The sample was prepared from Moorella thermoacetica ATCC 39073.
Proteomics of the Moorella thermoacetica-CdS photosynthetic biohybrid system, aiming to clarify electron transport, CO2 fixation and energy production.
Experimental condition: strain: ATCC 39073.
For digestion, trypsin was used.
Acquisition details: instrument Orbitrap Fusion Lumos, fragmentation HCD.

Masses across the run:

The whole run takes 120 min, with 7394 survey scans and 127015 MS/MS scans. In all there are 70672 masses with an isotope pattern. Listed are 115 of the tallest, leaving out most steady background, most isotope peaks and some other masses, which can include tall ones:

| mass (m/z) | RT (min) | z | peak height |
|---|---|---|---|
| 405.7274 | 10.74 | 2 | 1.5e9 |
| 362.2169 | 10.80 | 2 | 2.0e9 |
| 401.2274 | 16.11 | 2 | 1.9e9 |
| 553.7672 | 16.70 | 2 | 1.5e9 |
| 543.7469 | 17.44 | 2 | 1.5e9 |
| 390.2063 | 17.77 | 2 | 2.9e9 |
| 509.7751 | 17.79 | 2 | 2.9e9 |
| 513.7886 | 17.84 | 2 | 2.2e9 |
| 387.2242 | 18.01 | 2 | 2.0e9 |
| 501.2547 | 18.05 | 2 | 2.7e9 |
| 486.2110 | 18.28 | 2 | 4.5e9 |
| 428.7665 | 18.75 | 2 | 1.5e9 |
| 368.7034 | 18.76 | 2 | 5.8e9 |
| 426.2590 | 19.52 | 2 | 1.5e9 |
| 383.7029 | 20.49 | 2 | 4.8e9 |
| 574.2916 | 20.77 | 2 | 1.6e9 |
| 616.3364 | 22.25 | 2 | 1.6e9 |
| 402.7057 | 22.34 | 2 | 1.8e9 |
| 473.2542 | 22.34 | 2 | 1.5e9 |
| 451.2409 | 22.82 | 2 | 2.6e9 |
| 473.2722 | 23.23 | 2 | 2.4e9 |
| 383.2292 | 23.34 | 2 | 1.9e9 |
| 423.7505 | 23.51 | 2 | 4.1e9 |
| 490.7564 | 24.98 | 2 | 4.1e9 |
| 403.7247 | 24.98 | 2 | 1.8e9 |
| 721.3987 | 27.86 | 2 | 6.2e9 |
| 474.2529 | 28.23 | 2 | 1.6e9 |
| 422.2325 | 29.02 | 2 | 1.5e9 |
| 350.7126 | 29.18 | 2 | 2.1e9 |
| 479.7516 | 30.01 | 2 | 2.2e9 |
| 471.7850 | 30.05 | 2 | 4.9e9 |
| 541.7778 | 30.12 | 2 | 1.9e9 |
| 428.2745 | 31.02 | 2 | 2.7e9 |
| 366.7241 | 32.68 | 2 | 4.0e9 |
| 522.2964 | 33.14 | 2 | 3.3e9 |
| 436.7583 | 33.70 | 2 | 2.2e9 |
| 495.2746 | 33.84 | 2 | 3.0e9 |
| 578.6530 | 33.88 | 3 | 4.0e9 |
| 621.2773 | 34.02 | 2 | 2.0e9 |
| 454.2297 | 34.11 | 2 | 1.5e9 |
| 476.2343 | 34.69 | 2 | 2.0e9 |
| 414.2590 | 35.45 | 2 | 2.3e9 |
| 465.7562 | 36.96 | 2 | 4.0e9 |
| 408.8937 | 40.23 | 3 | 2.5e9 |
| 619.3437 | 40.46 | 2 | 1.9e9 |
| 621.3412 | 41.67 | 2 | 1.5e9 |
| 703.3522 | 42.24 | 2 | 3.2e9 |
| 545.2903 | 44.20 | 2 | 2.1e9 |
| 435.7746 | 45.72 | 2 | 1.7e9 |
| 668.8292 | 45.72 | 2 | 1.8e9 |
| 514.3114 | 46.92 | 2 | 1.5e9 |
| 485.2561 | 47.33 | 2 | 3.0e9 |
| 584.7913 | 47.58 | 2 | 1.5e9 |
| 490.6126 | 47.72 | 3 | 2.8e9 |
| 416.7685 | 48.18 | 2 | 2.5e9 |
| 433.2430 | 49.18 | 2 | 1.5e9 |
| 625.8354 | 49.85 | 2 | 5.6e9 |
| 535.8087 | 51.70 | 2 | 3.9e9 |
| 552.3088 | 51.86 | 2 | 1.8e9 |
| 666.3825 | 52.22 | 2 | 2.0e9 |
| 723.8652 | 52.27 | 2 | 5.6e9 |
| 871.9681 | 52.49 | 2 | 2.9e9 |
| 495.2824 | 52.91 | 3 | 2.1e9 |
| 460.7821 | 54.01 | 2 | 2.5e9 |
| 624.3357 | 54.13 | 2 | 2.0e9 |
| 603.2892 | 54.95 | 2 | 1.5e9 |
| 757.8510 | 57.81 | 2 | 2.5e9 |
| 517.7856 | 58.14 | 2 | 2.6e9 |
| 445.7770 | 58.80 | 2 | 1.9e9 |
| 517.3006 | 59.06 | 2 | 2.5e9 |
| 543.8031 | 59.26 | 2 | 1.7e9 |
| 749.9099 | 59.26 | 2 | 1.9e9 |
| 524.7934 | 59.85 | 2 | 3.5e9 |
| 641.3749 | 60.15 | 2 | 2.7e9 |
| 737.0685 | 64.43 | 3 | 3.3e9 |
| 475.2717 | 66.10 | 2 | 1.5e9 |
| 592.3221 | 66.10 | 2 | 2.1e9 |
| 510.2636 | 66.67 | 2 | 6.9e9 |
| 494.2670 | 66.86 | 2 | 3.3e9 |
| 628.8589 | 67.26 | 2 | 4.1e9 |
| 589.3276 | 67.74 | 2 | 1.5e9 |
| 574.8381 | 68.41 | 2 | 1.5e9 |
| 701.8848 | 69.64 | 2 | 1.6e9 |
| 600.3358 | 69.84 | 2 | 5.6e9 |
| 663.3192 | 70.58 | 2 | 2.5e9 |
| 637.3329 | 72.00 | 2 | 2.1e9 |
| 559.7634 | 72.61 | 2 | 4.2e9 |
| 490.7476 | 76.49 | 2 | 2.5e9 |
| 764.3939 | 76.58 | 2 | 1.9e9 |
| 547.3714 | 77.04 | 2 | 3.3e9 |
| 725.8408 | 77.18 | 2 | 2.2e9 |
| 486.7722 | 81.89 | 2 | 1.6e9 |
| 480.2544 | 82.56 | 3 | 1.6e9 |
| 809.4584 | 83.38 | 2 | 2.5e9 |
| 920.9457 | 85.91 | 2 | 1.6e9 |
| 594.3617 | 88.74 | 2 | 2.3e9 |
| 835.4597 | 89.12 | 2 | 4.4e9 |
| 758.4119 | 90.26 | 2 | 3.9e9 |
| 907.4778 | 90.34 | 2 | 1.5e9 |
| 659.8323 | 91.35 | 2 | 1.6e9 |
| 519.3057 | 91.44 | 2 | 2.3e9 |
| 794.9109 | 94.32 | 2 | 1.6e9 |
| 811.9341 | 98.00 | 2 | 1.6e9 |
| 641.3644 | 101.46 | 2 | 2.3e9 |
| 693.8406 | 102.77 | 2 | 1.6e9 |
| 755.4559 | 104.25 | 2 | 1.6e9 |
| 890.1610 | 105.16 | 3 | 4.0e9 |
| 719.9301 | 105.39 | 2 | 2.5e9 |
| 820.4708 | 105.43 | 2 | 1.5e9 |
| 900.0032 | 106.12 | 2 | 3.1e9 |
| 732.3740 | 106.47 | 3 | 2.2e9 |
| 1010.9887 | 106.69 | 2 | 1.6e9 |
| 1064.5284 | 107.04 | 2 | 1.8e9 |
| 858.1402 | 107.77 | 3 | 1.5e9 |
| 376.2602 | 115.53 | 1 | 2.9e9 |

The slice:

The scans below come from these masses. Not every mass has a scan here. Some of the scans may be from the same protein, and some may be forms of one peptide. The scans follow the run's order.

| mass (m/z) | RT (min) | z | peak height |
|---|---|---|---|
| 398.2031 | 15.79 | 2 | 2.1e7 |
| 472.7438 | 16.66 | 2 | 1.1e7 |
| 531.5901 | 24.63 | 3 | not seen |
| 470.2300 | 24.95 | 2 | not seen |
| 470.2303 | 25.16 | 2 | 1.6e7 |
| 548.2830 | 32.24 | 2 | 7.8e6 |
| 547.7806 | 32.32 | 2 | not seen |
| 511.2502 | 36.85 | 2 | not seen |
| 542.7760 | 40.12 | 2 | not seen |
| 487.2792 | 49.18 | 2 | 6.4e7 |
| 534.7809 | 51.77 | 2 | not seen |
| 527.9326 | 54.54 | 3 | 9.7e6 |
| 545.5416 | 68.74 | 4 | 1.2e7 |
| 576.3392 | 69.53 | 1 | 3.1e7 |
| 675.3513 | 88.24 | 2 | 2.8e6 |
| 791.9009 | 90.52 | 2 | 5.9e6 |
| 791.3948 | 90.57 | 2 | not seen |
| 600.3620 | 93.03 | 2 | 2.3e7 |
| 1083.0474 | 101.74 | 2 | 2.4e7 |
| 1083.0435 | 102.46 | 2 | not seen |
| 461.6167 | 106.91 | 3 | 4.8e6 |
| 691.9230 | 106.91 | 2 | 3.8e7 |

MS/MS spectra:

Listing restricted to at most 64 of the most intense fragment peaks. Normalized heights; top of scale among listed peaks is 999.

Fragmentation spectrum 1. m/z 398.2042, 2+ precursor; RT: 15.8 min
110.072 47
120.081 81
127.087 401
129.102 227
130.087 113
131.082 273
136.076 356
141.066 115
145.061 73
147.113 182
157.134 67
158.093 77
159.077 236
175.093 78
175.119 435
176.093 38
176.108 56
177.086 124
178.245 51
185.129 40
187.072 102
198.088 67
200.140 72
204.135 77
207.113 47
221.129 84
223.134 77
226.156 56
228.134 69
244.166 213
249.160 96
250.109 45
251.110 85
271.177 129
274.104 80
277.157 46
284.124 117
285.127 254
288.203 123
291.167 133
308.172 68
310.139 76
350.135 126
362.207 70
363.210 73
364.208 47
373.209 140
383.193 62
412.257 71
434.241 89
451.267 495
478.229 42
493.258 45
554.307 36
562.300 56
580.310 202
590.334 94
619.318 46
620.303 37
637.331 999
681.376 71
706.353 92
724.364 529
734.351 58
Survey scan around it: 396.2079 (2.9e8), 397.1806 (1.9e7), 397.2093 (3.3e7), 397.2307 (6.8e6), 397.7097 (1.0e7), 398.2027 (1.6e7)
Annotated peaks: 131.082 (a2+) | 136.076 (imm. Y) | 141.066 (b2-H2O+) | 145.061 (internal SG) | 158.093 (y1-NH3+) | 159.077 (b2+) | 175.119 (y1+) | 187.072 (internal GE) | 198.088 (b3-H2O+) | 249.160 (internal YI-CO) | 271.177 (y2-NH3+) | 274.104 (internal SGE) | 277.157 (internal YI) | 288.203 (y2+) | 350.135 (internal GEY) | 434.241 (y3-NH3+) | 451.267 (y3+) | 562.300 (y4-H2O+) | 580.310 (y4+) | 619.318 (y5-H2O+) | 620.303 (y5-NH3+) | 637.331 (y5+) | 706.353 (y6-H2O+) | 724.364 (y6+)
What it could be: {"ASGEYIR": 0.99}
Protein: DNA repair protein RecN (Moth_1507, Q2RIC3)

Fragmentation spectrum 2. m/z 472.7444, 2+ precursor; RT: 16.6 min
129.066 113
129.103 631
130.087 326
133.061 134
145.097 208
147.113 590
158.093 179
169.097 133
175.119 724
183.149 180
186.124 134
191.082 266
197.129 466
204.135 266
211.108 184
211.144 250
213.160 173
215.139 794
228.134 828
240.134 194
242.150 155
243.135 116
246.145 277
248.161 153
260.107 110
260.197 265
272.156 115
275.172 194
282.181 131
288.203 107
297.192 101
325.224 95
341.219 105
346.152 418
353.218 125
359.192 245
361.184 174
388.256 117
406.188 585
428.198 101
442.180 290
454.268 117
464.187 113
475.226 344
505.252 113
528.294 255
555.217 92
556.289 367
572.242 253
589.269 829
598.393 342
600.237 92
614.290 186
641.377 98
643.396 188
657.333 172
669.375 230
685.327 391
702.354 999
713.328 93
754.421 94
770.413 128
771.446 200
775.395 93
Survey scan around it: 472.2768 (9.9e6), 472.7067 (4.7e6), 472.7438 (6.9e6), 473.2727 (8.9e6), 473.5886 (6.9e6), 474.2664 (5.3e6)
Annotated peaks: 158.093 (y1-NH3+) | 175.119 (y1+) | 215.139 (a2+) | 243.135 (b2+) | 341.219 (internal ILN) | 361.184 (y3+) | 475.226 (y4+) | 572.242 (y5-NH3+) | 589.269 (y5+) | 685.327 (y6-NH3+) | 702.354 (y6+)
What it could be: {"EILNNGER": 0.99}
Protein: DNA repair protein RecN (Moth_1507, Q2RIC3)

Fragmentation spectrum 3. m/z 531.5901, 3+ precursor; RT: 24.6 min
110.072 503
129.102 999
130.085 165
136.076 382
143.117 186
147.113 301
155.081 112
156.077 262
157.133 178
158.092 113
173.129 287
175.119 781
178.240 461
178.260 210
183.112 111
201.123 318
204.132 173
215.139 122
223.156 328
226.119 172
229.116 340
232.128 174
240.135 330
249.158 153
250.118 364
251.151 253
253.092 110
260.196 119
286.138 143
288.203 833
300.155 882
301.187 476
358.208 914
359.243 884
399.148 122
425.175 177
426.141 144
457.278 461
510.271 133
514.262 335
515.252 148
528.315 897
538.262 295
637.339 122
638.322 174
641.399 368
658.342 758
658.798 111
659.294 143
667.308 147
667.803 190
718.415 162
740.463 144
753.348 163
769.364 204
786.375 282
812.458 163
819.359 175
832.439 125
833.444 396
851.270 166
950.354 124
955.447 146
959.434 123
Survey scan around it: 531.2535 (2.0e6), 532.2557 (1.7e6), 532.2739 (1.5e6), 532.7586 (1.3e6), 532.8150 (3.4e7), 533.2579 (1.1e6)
Annotated peaks: 158.092 (y1-NH3+) | 175.119 (y1+) | 240.135 (b2-H2O+) | 658.798 (y11-NH3++) | 659.294 (y11-NH3++ iso1) | 667.308 (y11++) | 959.434 (b8+)
What it could be: {"KELEELC(cam)GDRGER via the M+2 peak": 0.55, "anything else": 0.45}
Protein: DNA repair protein RecN (Moth_1507, Q2RIC3), if the peptide is right

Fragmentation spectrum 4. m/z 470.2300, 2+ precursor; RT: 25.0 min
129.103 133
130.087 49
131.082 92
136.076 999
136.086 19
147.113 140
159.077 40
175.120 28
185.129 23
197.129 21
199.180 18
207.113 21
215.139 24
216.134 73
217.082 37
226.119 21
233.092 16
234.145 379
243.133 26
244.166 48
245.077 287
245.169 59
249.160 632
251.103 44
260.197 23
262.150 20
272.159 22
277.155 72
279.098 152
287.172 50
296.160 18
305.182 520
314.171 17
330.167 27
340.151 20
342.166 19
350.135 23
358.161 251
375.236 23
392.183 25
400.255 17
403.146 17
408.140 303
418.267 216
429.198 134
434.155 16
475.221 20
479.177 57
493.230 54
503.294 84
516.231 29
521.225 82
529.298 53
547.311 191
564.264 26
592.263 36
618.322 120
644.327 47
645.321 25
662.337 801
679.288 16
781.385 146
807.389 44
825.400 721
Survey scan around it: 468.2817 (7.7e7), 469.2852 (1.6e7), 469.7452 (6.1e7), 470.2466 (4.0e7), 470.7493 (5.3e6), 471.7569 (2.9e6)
Annotated peaks: 131.082 (a2+) | 136.076 (imm. Y) | 159.077 (b2+) | 175.120 (y1+) | 262.150 (y2+) | 375.236 (y3+) | 503.294 (y4+) | 618.322 (y5+) | 781.385 (y6+)
What it could be: {"SAYDQLSR": 0.99}
Protein: DNA repair protein RecN (Moth_1507, Q2RIC3)
Likely also present: IYDEIASK [z=2] - 147.113 (y1+) | 234.145 (y2+) | 277.155 (b2+) | 305.182 (y3+) | 392.183 (b3+) | 418.267 (y4+) | 521.225 (b4+) | 547.311 (y5+) | 662.337 (y6+) | 825.400 (y7+)

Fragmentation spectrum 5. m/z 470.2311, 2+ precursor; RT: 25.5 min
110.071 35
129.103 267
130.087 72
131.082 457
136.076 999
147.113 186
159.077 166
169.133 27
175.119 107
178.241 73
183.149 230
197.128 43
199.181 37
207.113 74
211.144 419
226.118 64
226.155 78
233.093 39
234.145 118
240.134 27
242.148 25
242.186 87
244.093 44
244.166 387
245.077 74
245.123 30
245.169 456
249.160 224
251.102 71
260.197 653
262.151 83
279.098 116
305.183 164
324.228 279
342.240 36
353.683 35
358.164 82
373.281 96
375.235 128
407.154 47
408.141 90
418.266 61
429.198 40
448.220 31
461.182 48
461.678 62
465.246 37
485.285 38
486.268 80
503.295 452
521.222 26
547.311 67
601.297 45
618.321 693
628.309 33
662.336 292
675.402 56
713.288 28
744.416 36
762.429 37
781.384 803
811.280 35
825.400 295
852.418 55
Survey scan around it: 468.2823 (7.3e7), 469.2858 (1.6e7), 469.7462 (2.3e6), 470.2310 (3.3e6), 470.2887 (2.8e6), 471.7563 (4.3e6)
Same precursor as scan 4 and at about the same time. The peaks in common include that scan's b2+, y1+, y2+, y3+, y4+, y5+ and y6+.
Annotated peaks: 131.082 (a2+) | 136.076 (imm. Y) | 159.077 (b2+) | 175.119 (y1+) | 242.148 (internal QL) | 244.093 (internal DQ) | 245.123 (y2-NH3+) | 251.102 (internal YD-CO) | 262.151 (y2+) | 279.098 (internal YD) | 375.235 (y3+) | 407.154 (internal YDQ) | 485.285 (y4-H2O+) | 486.268 (y4-NH3+) | 503.295 (y4+) | 601.297 (y5-NH3+) | 618.321 (y5+) | 781.384 (y6+) | 852.418 (y7+)
What it could be: {"SAYDQLSR": 0.99}
Protein: DNA repair protein RecN (Moth_1507, Q2RIC3)
Likely also present: IYDEIASK [z=2] - 147.113 (y1+) | 234.145 (y2+) | 305.183 (y3+) | 418.266 (y4+) | 521.222 (b4+) | 547.311 (y5+) | 662.336 (y6+) | 825.400 (y7+)

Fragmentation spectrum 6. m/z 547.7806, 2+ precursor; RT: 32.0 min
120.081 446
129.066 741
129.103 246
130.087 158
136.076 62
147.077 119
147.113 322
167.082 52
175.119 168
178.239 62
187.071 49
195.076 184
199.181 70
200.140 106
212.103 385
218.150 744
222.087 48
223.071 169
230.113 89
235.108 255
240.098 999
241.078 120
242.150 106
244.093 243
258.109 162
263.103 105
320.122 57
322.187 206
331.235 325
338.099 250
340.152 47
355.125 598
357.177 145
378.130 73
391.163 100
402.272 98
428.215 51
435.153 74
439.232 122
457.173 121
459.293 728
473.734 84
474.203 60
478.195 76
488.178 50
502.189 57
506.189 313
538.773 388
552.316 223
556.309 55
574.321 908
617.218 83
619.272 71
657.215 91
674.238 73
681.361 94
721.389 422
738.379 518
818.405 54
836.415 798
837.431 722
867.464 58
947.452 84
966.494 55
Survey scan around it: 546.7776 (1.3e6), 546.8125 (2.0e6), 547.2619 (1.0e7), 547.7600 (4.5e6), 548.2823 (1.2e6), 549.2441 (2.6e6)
Annotated peaks: 136.076 (imm. Y) | 175.119 (y1+) | 230.113 (a2+) | 240.098 (b2-H2O+) | 258.109 (b2+) | 340.152 (b3-NH3+) | 357.177 (b3+) | 439.232 (y3+) | 538.773 (prec-H2O++) | 552.316 (y4+) | 681.361 (y5+) | 738.379 (y6+) | 966.494 (y8+)
What it could be: {"QEVGELYTR": 0.99}
Protein: DNA repair protein RecN (Moth_1507, Q2RIC3)
Likely also present: EQDFDGAIAK [z=2] - 147.113 (y1+) | 218.150 (y2+) | 331.235 (y3+) | 402.272 (y4+) | 459.293 (y5+) | 574.321 (y6+) | 721.389 (y7+) | 836.415 (y8+)

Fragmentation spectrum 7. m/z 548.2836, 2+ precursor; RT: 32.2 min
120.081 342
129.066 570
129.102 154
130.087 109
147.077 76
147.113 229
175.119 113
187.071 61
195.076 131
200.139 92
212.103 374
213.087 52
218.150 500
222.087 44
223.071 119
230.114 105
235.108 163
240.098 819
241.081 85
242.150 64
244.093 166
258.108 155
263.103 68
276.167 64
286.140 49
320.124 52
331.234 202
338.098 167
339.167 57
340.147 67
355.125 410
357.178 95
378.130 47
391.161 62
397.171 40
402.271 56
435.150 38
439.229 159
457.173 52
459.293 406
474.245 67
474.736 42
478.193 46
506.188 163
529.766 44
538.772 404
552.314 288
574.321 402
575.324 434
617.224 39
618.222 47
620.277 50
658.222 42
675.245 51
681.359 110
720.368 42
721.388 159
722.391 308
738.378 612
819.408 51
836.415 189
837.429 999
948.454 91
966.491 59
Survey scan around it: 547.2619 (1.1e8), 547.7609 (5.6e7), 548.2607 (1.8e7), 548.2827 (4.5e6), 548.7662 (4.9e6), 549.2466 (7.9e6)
Annotated peaks: 175.119 (y1+) | 230.114 (a2+) | 240.098 (b2-H2O+) | 241.081 (b2-NH3+) | 258.108 (b2+) | 276.167 (y2+) | 286.140 (internal EVG) | 339.167 (b3-H2O+) | 340.147 (b3-NH3+) | 357.178 (b3+) | 397.171 (b4-NH3+) | 439.229 (y3+) | 538.772 (prec-H2O++) | 552.314 (y4+) | 681.359 (y5+) | 720.368 (y6-H2O+) | 738.378 (y6+) | 966.491 (y8+)
What it could be: {"QEVGELYTR via the M+1 peak": 0.90}
Protein: DNA repair protein RecN (Moth_1507, Q2RIC3)

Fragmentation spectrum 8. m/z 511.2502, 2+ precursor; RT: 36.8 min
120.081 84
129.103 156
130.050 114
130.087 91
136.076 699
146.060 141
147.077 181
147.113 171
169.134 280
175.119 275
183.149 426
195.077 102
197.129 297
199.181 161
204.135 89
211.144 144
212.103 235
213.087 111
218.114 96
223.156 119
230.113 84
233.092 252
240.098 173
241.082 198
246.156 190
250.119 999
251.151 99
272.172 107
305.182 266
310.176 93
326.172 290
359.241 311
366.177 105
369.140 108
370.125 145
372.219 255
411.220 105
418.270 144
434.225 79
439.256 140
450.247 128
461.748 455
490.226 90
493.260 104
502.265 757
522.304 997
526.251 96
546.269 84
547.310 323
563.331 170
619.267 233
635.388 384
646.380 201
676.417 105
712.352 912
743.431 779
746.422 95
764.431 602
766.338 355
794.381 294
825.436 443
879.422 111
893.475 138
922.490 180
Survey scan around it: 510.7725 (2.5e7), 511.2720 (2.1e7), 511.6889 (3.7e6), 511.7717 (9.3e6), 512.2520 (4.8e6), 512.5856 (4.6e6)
Annotated peaks: 120.081 (imm. F) | 175.119 (y1+) | 490.226 (y4+) | 619.267 (y5+) | 766.338 (y6+) | 879.422 (y7+)
What it could be: {"AALFEEEGR": 0.90}
Protein: DNA repair protein RecN (Moth_1507, Q2RIC3)

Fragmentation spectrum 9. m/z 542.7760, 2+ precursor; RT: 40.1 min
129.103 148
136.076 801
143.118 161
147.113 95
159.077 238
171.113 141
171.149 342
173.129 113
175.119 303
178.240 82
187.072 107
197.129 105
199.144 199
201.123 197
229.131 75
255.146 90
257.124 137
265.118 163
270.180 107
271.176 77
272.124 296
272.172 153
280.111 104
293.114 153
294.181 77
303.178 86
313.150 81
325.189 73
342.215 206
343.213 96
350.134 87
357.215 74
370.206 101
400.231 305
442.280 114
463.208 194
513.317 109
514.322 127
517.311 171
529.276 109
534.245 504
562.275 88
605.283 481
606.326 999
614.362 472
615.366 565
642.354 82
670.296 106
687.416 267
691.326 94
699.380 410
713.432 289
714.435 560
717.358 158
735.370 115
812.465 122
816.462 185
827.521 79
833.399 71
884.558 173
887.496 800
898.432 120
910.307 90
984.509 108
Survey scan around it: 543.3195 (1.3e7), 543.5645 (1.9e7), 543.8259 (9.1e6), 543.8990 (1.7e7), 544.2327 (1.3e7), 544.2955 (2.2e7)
Annotated peaks: 136.076 (imm. Y) | 173.129 (a2+) | 175.119 (y1+) | 201.123 (b2+) | 303.178 (y2+) | 670.296 (y5+)
What it could be: {"SLTLGM(ox)YQR": 0.90}
Protein: DNA repair protein RecN (Moth_1507, Q2RIC3)
Likely also present: AGAGLVTAAVPR [z=2] - 257.124 (b4+) | 272.172 (y2+) | 370.206 (b5+) | 442.280 (y4+) | 513.317 (y5+) | 614.362 (y6+) | 713.432 (y7+)

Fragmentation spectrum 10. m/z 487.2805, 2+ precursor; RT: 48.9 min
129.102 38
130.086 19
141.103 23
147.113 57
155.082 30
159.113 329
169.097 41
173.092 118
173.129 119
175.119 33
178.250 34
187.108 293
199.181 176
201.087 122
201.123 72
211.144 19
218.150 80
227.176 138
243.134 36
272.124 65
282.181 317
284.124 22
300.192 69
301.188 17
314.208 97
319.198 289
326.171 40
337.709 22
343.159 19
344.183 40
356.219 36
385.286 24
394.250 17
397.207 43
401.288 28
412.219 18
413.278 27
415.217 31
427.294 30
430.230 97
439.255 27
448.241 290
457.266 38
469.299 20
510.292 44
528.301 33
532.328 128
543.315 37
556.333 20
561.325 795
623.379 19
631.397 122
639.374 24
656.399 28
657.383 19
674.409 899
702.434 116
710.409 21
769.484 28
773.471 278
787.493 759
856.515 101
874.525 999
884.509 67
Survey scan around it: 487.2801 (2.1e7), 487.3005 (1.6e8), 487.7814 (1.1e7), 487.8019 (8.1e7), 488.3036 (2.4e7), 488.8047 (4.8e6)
Annotated peaks: 173.092 (a2+) | 175.119 (y1+) | 201.087 (b2+) | 272.124 (b3+) | 343.159 (b4+) | 401.288 (y3+) | 532.328 (y4+) | 631.397 (y5+) | 702.434 (y6+) | 773.471 (y7+) | 884.509 (y8-H2O+)
What it could be: {"AEAAVMILR": 0.90}
Protein: SLH domain-containing protein (Moth_2145, Q2RGK4)
Likely also present: VSLLIETAK [z=2] - 147.113 (y1+) | 187.108 (b2+) | 218.150 (y2+) | 300.192 (b3+) | 319.198 (y3+) | 413.278 (b4+) | 448.241 (y4+) | 561.325 (y5+) | 674.409 (y6+) | 787.493 (y7+) | 874.525 (y8+)

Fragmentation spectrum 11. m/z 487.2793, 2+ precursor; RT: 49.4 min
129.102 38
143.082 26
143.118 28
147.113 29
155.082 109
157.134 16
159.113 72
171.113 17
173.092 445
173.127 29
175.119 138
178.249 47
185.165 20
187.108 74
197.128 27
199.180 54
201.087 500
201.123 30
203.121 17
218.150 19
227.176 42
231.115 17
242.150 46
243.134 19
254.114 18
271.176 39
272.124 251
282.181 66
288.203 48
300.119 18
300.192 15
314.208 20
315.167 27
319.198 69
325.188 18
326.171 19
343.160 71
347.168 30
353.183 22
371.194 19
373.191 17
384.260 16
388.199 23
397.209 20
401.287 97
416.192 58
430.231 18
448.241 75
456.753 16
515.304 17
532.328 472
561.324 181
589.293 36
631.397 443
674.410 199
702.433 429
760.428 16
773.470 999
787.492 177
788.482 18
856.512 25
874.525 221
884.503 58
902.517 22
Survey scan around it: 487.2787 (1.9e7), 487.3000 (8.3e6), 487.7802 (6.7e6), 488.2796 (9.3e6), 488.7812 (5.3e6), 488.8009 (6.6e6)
The same precursor as scan 10 and at about the same time. The peaks in common include scan 10's b3+, b4+, y1+, y3+, y4+, y5+, y6+ and y7+.
Annotated peaks: 143.082 (internal AA) | 143.118 (internal AV-CO) | 171.113 (internal AV) | 173.092 (a2+) | 175.119 (y1+) | 199.180 (internal IL-CO) | 201.087 (b2+) | 203.121 (internal VM-CO) | 227.176 (internal IL) | 231.115 (internal VM) | 242.150 (internal AAV) | 254.114 (b3-H2O+) | 271.176 (y2-NH3+) | 272.124 (b3+) | 288.203 (y2+) | 315.167 (a4+) | 343.160 (b4+) | 371.194 (internal EAAV) | 373.191 (internal AAVM) | 384.260 (y3-NH3+) | 401.287 (y3+) | 515.304 (y4-NH3+) | 532.328 (y4+) | 631.397 (y5+) | 702.433 (y6+) | 773.470 (y7+) | 884.503 (y8-H2O+) | 902.517 (y8+)
What it could be: {"AEAAVMILR": 0.99}
Protein: SLH domain-containing protein (Moth_2145, Q2RGK4)
Likely also present: VSLLIETAK [z=2] - 147.113 (y1+) | 187.108 (b2+) | 218.150 (y2+) | 300.192 (b3+) | 319.198 (y3+) | 448.241 (y4+) | 561.324 (y5+) | 674.410 (y6+) | 787.492 (y7+) | 874.525 (y8+)

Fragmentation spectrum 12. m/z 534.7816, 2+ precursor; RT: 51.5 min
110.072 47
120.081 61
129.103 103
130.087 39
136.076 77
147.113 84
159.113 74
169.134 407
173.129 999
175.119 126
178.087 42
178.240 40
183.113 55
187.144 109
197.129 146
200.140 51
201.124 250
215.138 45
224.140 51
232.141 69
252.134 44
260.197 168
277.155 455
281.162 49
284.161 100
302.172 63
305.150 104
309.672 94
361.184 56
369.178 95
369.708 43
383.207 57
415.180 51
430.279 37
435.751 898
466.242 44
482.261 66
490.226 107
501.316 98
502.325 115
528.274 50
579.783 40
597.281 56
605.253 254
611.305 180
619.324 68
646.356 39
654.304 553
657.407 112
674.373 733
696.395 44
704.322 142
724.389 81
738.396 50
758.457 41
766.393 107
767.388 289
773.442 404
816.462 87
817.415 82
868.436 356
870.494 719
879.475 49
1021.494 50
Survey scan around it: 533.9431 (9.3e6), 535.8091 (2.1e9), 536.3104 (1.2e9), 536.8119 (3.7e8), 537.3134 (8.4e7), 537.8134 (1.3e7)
Relative to scan 9, this peptide measures about 15.99 Da lighter. The peaks in common include that scan's b2+ and y1+. Moved by the same mass: scan 9's y5+ to 654.304.
Annotated peaks: 136.076 (imm. Y) | 173.129 (a2+) | 175.119 (y1+) | 183.113 (b2-H2O+) | 201.124 (b2+) | 284.161 (b3-H2O+) | 302.172 (b3+) | 466.242 (y3+) | 482.261 (y8-H2O++) | 597.281 (y4+) | 654.304 (y5+) | 767.388 (y6+) | 868.436 (y7+)
What it could be: {"SLTLGMYQR": 0.99}
Protein: DNA repair protein RecN (Moth_1507, Q2RIC3)
Likely also present: QVLTHGFLVDEEGR [z=3] - 232.141 (y2+) | 361.184 (y3+) | 490.226 (y4+) | 605.253 (y5+) | 704.322 (y6+) | 1021.494 (y9+)

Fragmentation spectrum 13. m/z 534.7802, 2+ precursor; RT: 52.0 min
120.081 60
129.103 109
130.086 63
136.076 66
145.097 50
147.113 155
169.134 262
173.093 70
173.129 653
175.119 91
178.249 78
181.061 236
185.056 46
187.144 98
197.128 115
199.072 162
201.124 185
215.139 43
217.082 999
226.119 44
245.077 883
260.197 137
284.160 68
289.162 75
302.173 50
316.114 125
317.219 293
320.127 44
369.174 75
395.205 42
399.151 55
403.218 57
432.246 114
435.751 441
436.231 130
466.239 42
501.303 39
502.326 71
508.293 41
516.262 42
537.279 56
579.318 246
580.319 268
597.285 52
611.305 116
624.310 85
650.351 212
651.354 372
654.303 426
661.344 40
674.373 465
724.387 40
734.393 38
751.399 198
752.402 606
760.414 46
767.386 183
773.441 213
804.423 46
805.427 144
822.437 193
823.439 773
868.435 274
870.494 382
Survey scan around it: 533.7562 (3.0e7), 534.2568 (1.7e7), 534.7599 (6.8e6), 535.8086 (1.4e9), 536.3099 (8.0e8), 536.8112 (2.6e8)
The same precursor as scan 12. Recurring here: scan 12's b2+, b3+, y1+, y3+, y4+, y5+, y6+ and y7+.
Annotated peaks: 136.076 (imm. Y) | 173.129 (a2+) | 175.119 (y1+) | 201.124 (b2+) | 284.160 (b3-H2O+) | 302.173 (b3+) | 466.239 (y3+) | 597.285 (y4+) | 654.303 (y5+) | 767.386 (y6+) | 868.435 (y7+)
What it could be: {"SLTLGMYQR": 0.99}
Protein: DNA repair protein RecN (Moth_1507, Q2RIC3)
Likely also present: DEATAFDGLK [z=2] - 147.113 (y1+) | 245.077 (b2+) | 260.197 (y2+) | 316.114 (b3+) | 317.219 (y3+) | 432.246 (y4+) | 579.318 (y5+) | 650.351 (y6+) | 751.399 (y7+) | 822.437 (y8+)

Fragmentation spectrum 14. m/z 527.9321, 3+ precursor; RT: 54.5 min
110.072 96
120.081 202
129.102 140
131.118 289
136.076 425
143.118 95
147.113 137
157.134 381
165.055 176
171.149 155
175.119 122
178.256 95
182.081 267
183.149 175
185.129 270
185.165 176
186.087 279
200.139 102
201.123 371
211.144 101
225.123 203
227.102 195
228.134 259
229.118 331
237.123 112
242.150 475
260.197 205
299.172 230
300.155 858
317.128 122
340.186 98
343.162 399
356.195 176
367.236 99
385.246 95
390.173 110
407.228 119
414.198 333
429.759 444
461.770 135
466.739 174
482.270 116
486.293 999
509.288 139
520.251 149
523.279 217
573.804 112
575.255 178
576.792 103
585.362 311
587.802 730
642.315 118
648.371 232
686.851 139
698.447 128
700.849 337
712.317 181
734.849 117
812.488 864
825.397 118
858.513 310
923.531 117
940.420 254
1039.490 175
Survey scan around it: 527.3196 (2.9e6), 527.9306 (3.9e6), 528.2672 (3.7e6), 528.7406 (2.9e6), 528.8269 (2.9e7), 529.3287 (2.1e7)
Annotated peaks: 110.072 (imm. H) | 136.076 (imm. Y) | 143.118 (a2+) | 182.081 (y1+) | 299.172 (b3+) | 317.128 (internal GQM) | 390.173 (y3+) | 520.251 (y9++) | 575.255 (y5+) | 576.792 (y10++) | 587.802 (b11-H2O++) | 642.315 (y11++) | 700.849 (b13++) | 712.317 (y6+) | 734.849 (y13++) | 825.397 (y7+) | 940.420 (y8+) | 1039.490 (y9+)
What it could be: {"IGQMLVDIHGQHAY": 0.98}
Protein: DNA repair protein RecN (Moth_1507, Q2RIC3)

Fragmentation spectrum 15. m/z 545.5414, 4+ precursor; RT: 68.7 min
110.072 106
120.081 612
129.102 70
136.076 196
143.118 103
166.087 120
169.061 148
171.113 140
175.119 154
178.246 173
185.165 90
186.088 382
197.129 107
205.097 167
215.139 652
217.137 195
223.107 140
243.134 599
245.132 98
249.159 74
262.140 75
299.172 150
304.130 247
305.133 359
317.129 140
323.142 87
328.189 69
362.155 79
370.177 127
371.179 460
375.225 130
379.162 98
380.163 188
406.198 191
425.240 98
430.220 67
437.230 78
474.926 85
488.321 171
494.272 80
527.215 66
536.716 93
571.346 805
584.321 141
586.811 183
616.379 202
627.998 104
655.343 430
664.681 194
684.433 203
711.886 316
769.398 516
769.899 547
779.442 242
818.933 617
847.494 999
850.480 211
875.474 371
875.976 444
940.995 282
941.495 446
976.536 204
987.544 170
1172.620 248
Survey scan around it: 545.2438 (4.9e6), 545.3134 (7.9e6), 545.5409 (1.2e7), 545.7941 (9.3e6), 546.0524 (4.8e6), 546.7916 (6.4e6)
Against scan 14, the neutral mass is about 597.36 Da heavier. Recurring here: that scan's b3+. Shifted by that mass, divided by the ion's charge: that scan's y1+ to 779.442 (y6+ here), y3+ to 987.544 (y8+ here), y5+ to 1172.620 (y10+ here), y9++ to 818.933 (y14++ here), y10++ to 875.474 (y15++ here).
Annotated peaks: 110.072 (imm. H) | 136.076 (imm. Y) | 143.118 (a2+) | 171.113 (b2+) | 175.119 (y1+) | 299.172 (b3+) | 317.129 (internal GQM) | 328.189 (internal LVD) | 379.162 (internal YQS) | 437.230 (y11+++) | 474.926 (y12+++) | 488.321 (y4+) | 494.272 (y8++) | 586.811 (y10++) | 616.379 (y5+) | 655.343 (y11++) | 711.886 (y12++) | 769.398 (y13++) | 769.899 (y13++ iso1) | 779.442 (y6+) | 818.933 (y14++) | 850.480 (y7+) | 875.474 (y15++) | 875.976 (y15++ iso1) | 940.995 (y16++) | 941.495 (y16++ iso1) | 987.544 (y8+) | 1172.620 (y10+)
What it could be: {"IGQMLVDIHGQHAYQSLLR": 0.99}
Protein: DNA repair protein RecN (Moth_1507, Q2RIC3)

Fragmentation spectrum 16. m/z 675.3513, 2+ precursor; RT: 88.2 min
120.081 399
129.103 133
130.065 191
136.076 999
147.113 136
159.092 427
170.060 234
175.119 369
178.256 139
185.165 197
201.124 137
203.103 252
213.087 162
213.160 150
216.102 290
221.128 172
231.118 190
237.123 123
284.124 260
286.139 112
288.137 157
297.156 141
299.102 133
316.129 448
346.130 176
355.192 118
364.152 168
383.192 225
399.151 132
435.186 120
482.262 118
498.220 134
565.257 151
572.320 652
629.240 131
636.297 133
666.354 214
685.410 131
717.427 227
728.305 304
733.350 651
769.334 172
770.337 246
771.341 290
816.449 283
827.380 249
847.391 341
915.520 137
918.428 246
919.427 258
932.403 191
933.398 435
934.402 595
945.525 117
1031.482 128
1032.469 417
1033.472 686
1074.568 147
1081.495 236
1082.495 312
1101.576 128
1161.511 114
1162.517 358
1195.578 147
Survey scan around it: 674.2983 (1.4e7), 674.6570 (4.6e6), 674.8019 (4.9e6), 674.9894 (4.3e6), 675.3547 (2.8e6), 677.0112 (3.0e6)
Annotated peaks: 120.081 (imm. F) | 129.103 (y1-H2O+) | 147.113 (y1+) | 159.092 (imm. W) | 201.124 (y2-NH3+) | 221.128 (a2+) | 364.152 (b3+) | 435.186 (b4+) | 572.320 (y5+) | 666.354 (prec-H2O++) | 685.410 (y6+) | 816.449 (y7+) | 915.520 (y8+) | 1101.576 (y10+)
What it could be: {"FTDAVMIPAWAK": 0.99}
Protein: SLH domain-containing protein (Moth_2145, Q2RGK4)

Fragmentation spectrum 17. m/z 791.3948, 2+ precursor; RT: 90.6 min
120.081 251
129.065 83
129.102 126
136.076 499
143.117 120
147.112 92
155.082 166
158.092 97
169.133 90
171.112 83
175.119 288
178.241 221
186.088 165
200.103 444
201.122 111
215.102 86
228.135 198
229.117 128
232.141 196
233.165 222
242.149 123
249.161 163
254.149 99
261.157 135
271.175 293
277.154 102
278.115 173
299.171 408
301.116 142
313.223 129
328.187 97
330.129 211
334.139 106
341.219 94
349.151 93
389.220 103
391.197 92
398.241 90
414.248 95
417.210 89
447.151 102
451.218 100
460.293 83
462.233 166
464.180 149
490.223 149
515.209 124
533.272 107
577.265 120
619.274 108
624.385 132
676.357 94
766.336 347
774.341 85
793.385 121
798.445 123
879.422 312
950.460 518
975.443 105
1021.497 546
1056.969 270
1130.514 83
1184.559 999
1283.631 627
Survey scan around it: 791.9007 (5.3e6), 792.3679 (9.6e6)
Compared with scan 8, this peptide measures about 560.29 Da heavier. Shared peaks include that scan's y1+, y4+, y5+, y6+ and y7+.
Annotated peaks: 120.081 (imm. F) | 129.065 (b2+) | 136.076 (imm. Y) | 143.117 (internal AV-CO) | 158.092 (y1-NH3+) | 171.112 (internal AV) | 175.119 (y1+) | 200.103 (b3+) | 232.141 (y2+) | 242.149 (internal AAV) | 271.175 (a4+) | 299.171 (b4+) | 341.219 (internal AAVV) | 398.241 (b5+) | 490.223 (y4+) | 619.274 (y5+) | 766.336 (y6+) | 798.445 (b9-H2O+) | 879.422 (y7+) | 950.460 (y8+) | 1021.497 (y9+) | 1184.559 (y10+) | 1283.631 (y11+)
What it could be: {"GAAVVYAALFEEEGR": 0.90}
Protein: DNA repair protein RecN (Moth_1507, Q2RIC3)

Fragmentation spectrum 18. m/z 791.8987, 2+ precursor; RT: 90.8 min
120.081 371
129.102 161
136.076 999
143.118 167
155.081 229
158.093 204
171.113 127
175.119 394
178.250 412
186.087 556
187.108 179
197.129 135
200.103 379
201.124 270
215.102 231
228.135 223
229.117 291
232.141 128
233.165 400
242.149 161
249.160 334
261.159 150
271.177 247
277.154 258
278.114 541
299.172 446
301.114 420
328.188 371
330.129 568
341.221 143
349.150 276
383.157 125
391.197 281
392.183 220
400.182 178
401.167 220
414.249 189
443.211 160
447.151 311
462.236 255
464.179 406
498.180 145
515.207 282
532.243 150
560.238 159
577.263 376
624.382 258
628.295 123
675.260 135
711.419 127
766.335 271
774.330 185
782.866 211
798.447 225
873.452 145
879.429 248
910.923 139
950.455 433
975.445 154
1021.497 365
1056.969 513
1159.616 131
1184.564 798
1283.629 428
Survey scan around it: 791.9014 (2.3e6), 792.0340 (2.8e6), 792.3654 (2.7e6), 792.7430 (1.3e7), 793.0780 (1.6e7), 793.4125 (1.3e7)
Annotated peaks: 120.081 (imm. F) | 136.076 (imm. Y) | 158.093 (y1-NH3+) | 175.119 (y1+) | 200.103 (b3+) | 232.141 (y2+) | 242.149 (internal AAV) | 271.177 (a4+) | 299.172 (b4+) | 341.221 (internal AAVV) | 766.335 (y6+) | 798.447 (b9-H2O+) | 879.429 (y7+) | 950.455 (y8+) | 1021.497 (y9+) | 1184.564 (y10+) | 1283.629 (y11+)
What it could be: {"GAAVVYAALFEEEGR via the M+1 peak": 0.99}
Protein: DNA repair protein RecN (Moth_1507, Q2RIC3)

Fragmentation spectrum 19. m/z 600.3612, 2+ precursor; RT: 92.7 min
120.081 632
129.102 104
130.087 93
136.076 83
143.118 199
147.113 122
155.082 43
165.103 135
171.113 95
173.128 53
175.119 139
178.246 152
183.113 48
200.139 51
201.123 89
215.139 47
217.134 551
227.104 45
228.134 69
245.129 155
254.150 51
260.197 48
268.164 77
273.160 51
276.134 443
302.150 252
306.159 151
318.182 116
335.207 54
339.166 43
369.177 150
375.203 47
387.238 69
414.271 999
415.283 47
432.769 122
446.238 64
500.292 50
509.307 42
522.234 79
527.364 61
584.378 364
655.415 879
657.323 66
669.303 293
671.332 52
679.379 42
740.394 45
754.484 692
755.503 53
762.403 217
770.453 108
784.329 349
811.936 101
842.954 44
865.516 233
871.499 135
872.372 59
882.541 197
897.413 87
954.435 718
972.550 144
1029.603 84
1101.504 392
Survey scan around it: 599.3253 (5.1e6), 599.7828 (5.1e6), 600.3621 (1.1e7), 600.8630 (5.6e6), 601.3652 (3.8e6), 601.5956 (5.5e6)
Annotated peaks: 120.081 (imm. F) | 129.102 (y1-H2O+) | 130.087 (y1-NH3+) | 143.118 (a2+) | 147.113 (y1+) | 155.082 (internal PG) | 171.113 (b2+) | 200.139 (internal QV-CO) | 228.134 (internal QV) | 260.197 (y2+) | 268.164 (internal GLP) | 276.134 (internal FQ) | 318.182 (b3+) | 375.203 (internal FQV) | 414.271 (y4+) | 446.238 (b4+) | 584.378 (y6+) | 655.415 (y7+) | 754.484 (y8+) | 865.516 (y9-NH3+) | 882.541 (y9+) | 1029.603 (y10+)
What it could be: {"GLFQVAGLPGLK": 0.99}
Protein: DNA repair protein RecN (Moth_1507, Q2RIC3)

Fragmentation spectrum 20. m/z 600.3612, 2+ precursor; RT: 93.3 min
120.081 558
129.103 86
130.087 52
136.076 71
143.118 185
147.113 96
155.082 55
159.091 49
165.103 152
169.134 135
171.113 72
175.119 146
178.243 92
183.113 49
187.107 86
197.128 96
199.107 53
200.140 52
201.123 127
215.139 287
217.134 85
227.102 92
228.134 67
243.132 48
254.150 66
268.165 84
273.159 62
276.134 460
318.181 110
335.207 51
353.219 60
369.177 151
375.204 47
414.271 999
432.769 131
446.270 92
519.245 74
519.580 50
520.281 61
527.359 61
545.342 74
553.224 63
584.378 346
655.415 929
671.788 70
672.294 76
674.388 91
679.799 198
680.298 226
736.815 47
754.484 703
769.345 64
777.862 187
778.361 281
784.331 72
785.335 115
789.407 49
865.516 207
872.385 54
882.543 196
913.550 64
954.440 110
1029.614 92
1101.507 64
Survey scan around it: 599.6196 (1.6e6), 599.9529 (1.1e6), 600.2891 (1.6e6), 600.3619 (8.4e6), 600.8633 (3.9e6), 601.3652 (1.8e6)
Same precursor as scan 19. The peaks in common include scan 19's b3+, y1+, y4+, y6+, y7+, y8+, y9+ and y10+.
Annotated peaks: 120.081 (imm. F) | 129.103 (y1-H2O+) | 130.087 (y1-NH3+) | 143.118 (a2+) | 147.113 (y1+) | 155.082 (internal PG) | 171.113 (b2+) | 200.140 (internal QV-CO) | 228.134 (internal QV) | 268.165 (internal GLP) | 276.134 (internal FQ) | 318.181 (b3+) | 375.204 (internal FQV) | 414.271 (y4+) | 527.359 (y5+) | 584.378 (y6+) | 655.415 (y7+) | 754.484 (y8+) | 865.516 (y9-NH3+) | 882.543 (y9+) | 1029.614 (y10+)
What it could be: {"GLFQVAGLPGLK": 0.99}
Protein: DNA repair protein RecN (Moth_1507, Q2RIC3)

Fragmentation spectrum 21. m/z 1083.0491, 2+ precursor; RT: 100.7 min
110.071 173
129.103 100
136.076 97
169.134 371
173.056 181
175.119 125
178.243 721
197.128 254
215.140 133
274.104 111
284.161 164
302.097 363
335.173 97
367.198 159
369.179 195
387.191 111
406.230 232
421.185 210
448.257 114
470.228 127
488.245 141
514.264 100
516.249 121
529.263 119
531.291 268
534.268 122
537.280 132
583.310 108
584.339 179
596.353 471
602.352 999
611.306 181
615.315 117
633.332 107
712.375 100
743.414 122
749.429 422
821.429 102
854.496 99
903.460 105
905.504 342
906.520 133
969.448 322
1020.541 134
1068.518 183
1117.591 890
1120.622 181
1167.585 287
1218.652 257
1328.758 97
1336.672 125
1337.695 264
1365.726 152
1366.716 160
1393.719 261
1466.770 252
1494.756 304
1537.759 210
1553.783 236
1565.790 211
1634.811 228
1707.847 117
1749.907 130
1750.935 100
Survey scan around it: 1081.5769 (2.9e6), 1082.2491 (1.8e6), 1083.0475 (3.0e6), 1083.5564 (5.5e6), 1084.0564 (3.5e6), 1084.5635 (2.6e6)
Annotated peaks: 136.076 (imm. Y) | 175.119 (y1+) | 529.263 (b6+) | 537.280 (y4+) | 969.448 (y8+) | 1068.518 (y9+) | 1167.585 (y10+) | 1337.695 (y12+) | 1537.759 (y14+)
What it could be: {"SDVGVAVAEGIVVGYPDNTFR": 0.90}
Protein: SLH domain-containing protein (Moth_2145, Q2RGK4)
Likely also present: GDELPVSTFTPDGVFPVGTTK [z=2] - 173.056 (b2+) | 302.097 (b3+) | 406.230 (y4+) | 602.352 (y6+) | 611.306 (b6+) | 1020.541 (y10+) | 1117.591 (y11+) | 1553.783 (y15+) | 1749.907 (y17+)

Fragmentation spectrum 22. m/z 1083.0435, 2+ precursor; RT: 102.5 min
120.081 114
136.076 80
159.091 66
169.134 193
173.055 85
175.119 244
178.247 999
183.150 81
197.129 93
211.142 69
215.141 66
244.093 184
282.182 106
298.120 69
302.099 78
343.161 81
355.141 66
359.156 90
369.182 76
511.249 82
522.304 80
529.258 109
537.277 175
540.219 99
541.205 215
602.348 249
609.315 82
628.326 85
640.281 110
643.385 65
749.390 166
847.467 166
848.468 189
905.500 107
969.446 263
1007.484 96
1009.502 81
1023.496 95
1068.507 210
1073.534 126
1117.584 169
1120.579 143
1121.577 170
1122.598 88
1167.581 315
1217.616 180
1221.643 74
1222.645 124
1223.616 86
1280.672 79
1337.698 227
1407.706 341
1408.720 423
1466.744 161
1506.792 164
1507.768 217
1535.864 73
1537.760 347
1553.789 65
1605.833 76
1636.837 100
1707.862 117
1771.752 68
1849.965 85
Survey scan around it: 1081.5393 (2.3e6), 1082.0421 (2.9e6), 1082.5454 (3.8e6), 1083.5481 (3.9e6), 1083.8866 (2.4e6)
Same precursor as scan 21, but 2 min later. The peaks in common include scan 21's b6+, y1+, y4+, y8+, y9+, y10+, y12+ and y14+.
Annotated peaks: 120.081 (imm. F) | 136.076 (imm. Y) | 175.119 (y1+) | 359.156 (b4+) | 511.249 (b6-H2O+) | 529.258 (b6+) | 537.277 (y4+) | 628.326 (b7+) | 969.446 (y8+) | 1068.507 (y9+) | 1167.581 (y10+) | 1280.672 (y11+) | 1337.698 (y12+) | 1466.744 (y13+) | 1537.760 (y14+) | 1636.837 (y15+) | 1707.862 (y16+)
What it could be: {"SDVGVAVAEGIVVGYPDNTFR": 0.99}
Protein: SLH domain-containing protein (Moth_2145, Q2RGK4)
Likely also present: GDELPVSTFTPDGVFPVGTTK [z=2] - 173.055 (b2+) | 302.099 (b3+) | 602.348 (y6+) | 1117.584 (y11+) | 1553.789 (y15+)

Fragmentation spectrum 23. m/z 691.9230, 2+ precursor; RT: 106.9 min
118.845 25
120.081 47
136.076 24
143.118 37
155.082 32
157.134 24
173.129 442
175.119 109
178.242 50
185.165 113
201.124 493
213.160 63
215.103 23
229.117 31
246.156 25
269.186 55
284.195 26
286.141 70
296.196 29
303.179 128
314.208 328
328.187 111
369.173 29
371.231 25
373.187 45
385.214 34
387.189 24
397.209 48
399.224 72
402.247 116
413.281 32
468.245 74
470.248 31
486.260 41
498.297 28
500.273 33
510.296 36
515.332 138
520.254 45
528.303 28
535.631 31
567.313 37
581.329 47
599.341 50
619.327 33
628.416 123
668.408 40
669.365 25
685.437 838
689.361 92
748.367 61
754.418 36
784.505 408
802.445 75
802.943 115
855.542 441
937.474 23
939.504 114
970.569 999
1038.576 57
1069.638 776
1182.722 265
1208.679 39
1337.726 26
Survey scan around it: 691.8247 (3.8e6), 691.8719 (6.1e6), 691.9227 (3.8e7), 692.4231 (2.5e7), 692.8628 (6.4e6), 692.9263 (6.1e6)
Annotated peaks: 173.129 (a2+) | 175.119 (y1+) | 185.165 (internal IV-CO) | 201.124 (b2+) | 213.160 (internal IV) | 215.103 (internal VD) | 246.156 (y2+) | 286.141 (internal VDA) | 296.196 (b3-H2O+) | 303.179 (y3+) | 314.208 (b3+) | 328.187 (internal IVD) | 399.224 (internal IVDA) | 402.247 (y4+) | 413.281 (b4+) | 510.296 (b5-H2O+) | 515.332 (y5+) | 528.303 (b5+) | 581.329 (b6-H2O+) | 599.341 (b6+) | 628.416 (y6+) | 668.408 (y7-NH3+) | 685.437 (y7+) | 784.505 (y8+) | 855.542 (y9+) | 970.569 (y10+) | 1069.638 (y11+) | 1182.722 (y12+)
What it could be: {"SIIVDAVGLLVGAR": 0.99}
Protein: DNA repair protein RecN (Moth_1507, Q2RIC3)

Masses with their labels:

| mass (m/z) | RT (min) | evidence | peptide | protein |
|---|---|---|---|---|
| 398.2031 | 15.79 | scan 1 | ASGEYIR | DNA repair protein RecN (Q2RIC3) |
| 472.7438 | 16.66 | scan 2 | EILNNGER | DNA repair protein RecN (Q2RIC3) |
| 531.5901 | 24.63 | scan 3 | KELEELC(cam)GDRGER via the M+2 peak (uncertain) | DNA repair protein RecN (Q2RIC3), if the peptide is right |
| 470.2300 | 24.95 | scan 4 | SAYDQLSR | DNA repair protein RecN (Q2RIC3) |
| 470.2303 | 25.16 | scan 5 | SAYDQLSR | DNA repair protein RecN (Q2RIC3) |
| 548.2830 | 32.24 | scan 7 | QEVGELYTR via the M+1 peak | DNA repair protein RecN (Q2RIC3) |
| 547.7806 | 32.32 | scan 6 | QEVGELYTR | DNA repair protein RecN (Q2RIC3) |
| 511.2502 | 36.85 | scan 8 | AALFEEEGR | DNA repair protein RecN (Q2RIC3) |
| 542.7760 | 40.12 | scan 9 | SLTLGM(ox)YQR | DNA repair protein RecN (Q2RIC3) |
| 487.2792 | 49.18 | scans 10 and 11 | AEAAVMILR | SLH domain-containing protein (Q2RGK4) |
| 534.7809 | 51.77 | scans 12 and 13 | SLTLGMYQR | DNA repair protein RecN (Q2RIC3) |
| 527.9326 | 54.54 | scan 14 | IGQMLVDIHGQHAY | DNA repair protein RecN (Q2RIC3) |
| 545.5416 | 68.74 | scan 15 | IGQMLVDIHGQHAYQSLLR | DNA repair protein RecN (Q2RIC3) |
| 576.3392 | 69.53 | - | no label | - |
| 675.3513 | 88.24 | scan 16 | FTDAVMIPAWAK | SLH domain-containing protein (Q2RGK4) |
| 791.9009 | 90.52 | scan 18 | GAAVVYAALFEEEGR via the M+1 peak | DNA repair protein RecN (Q2RIC3) |
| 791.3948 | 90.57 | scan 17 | GAAVVYAALFEEEGR | DNA repair protein RecN (Q2RIC3) |
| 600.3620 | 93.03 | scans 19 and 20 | GLFQVAGLPGLK | DNA repair protein RecN (Q2RIC3) |
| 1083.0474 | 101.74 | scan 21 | SDVGVAVAEGIVVGYPDNTFR | SLH domain-containing protein (Q2RGK4) |
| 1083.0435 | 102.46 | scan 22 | SDVGVAVAEGIVVGYPDNTFR | SLH domain-containing protein (Q2RGK4) |
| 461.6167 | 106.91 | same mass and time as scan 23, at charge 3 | SIIVDAVGLLVGAR | DNA repair protein RecN (Q2RIC3) |
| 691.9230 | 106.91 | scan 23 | SIIVDAVGLLVGAR | DNA repair protein RecN (Q2RIC3) |

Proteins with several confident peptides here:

- Scans 1, 2, 4, 5, 6, 7, 8, 9, 12, 13, 14, 15, 17, 18, 19, 20 and 23: 11 peptides of DNA repair protein RecN (Moth_1507, Q2RIC3). These scans cover residues 36-56, 66-77, 113-140, 159-167, 217-224 and 228-250 of its 558 residues. Scan 3 may belong here too.
- Scans 10, 11, 16, 21 and 22: 3 peptides of SLH domain-containing protein (Moth_2145, Q2RGK4). These scans cover residues 573-605 and 613-621 of its 629 residues.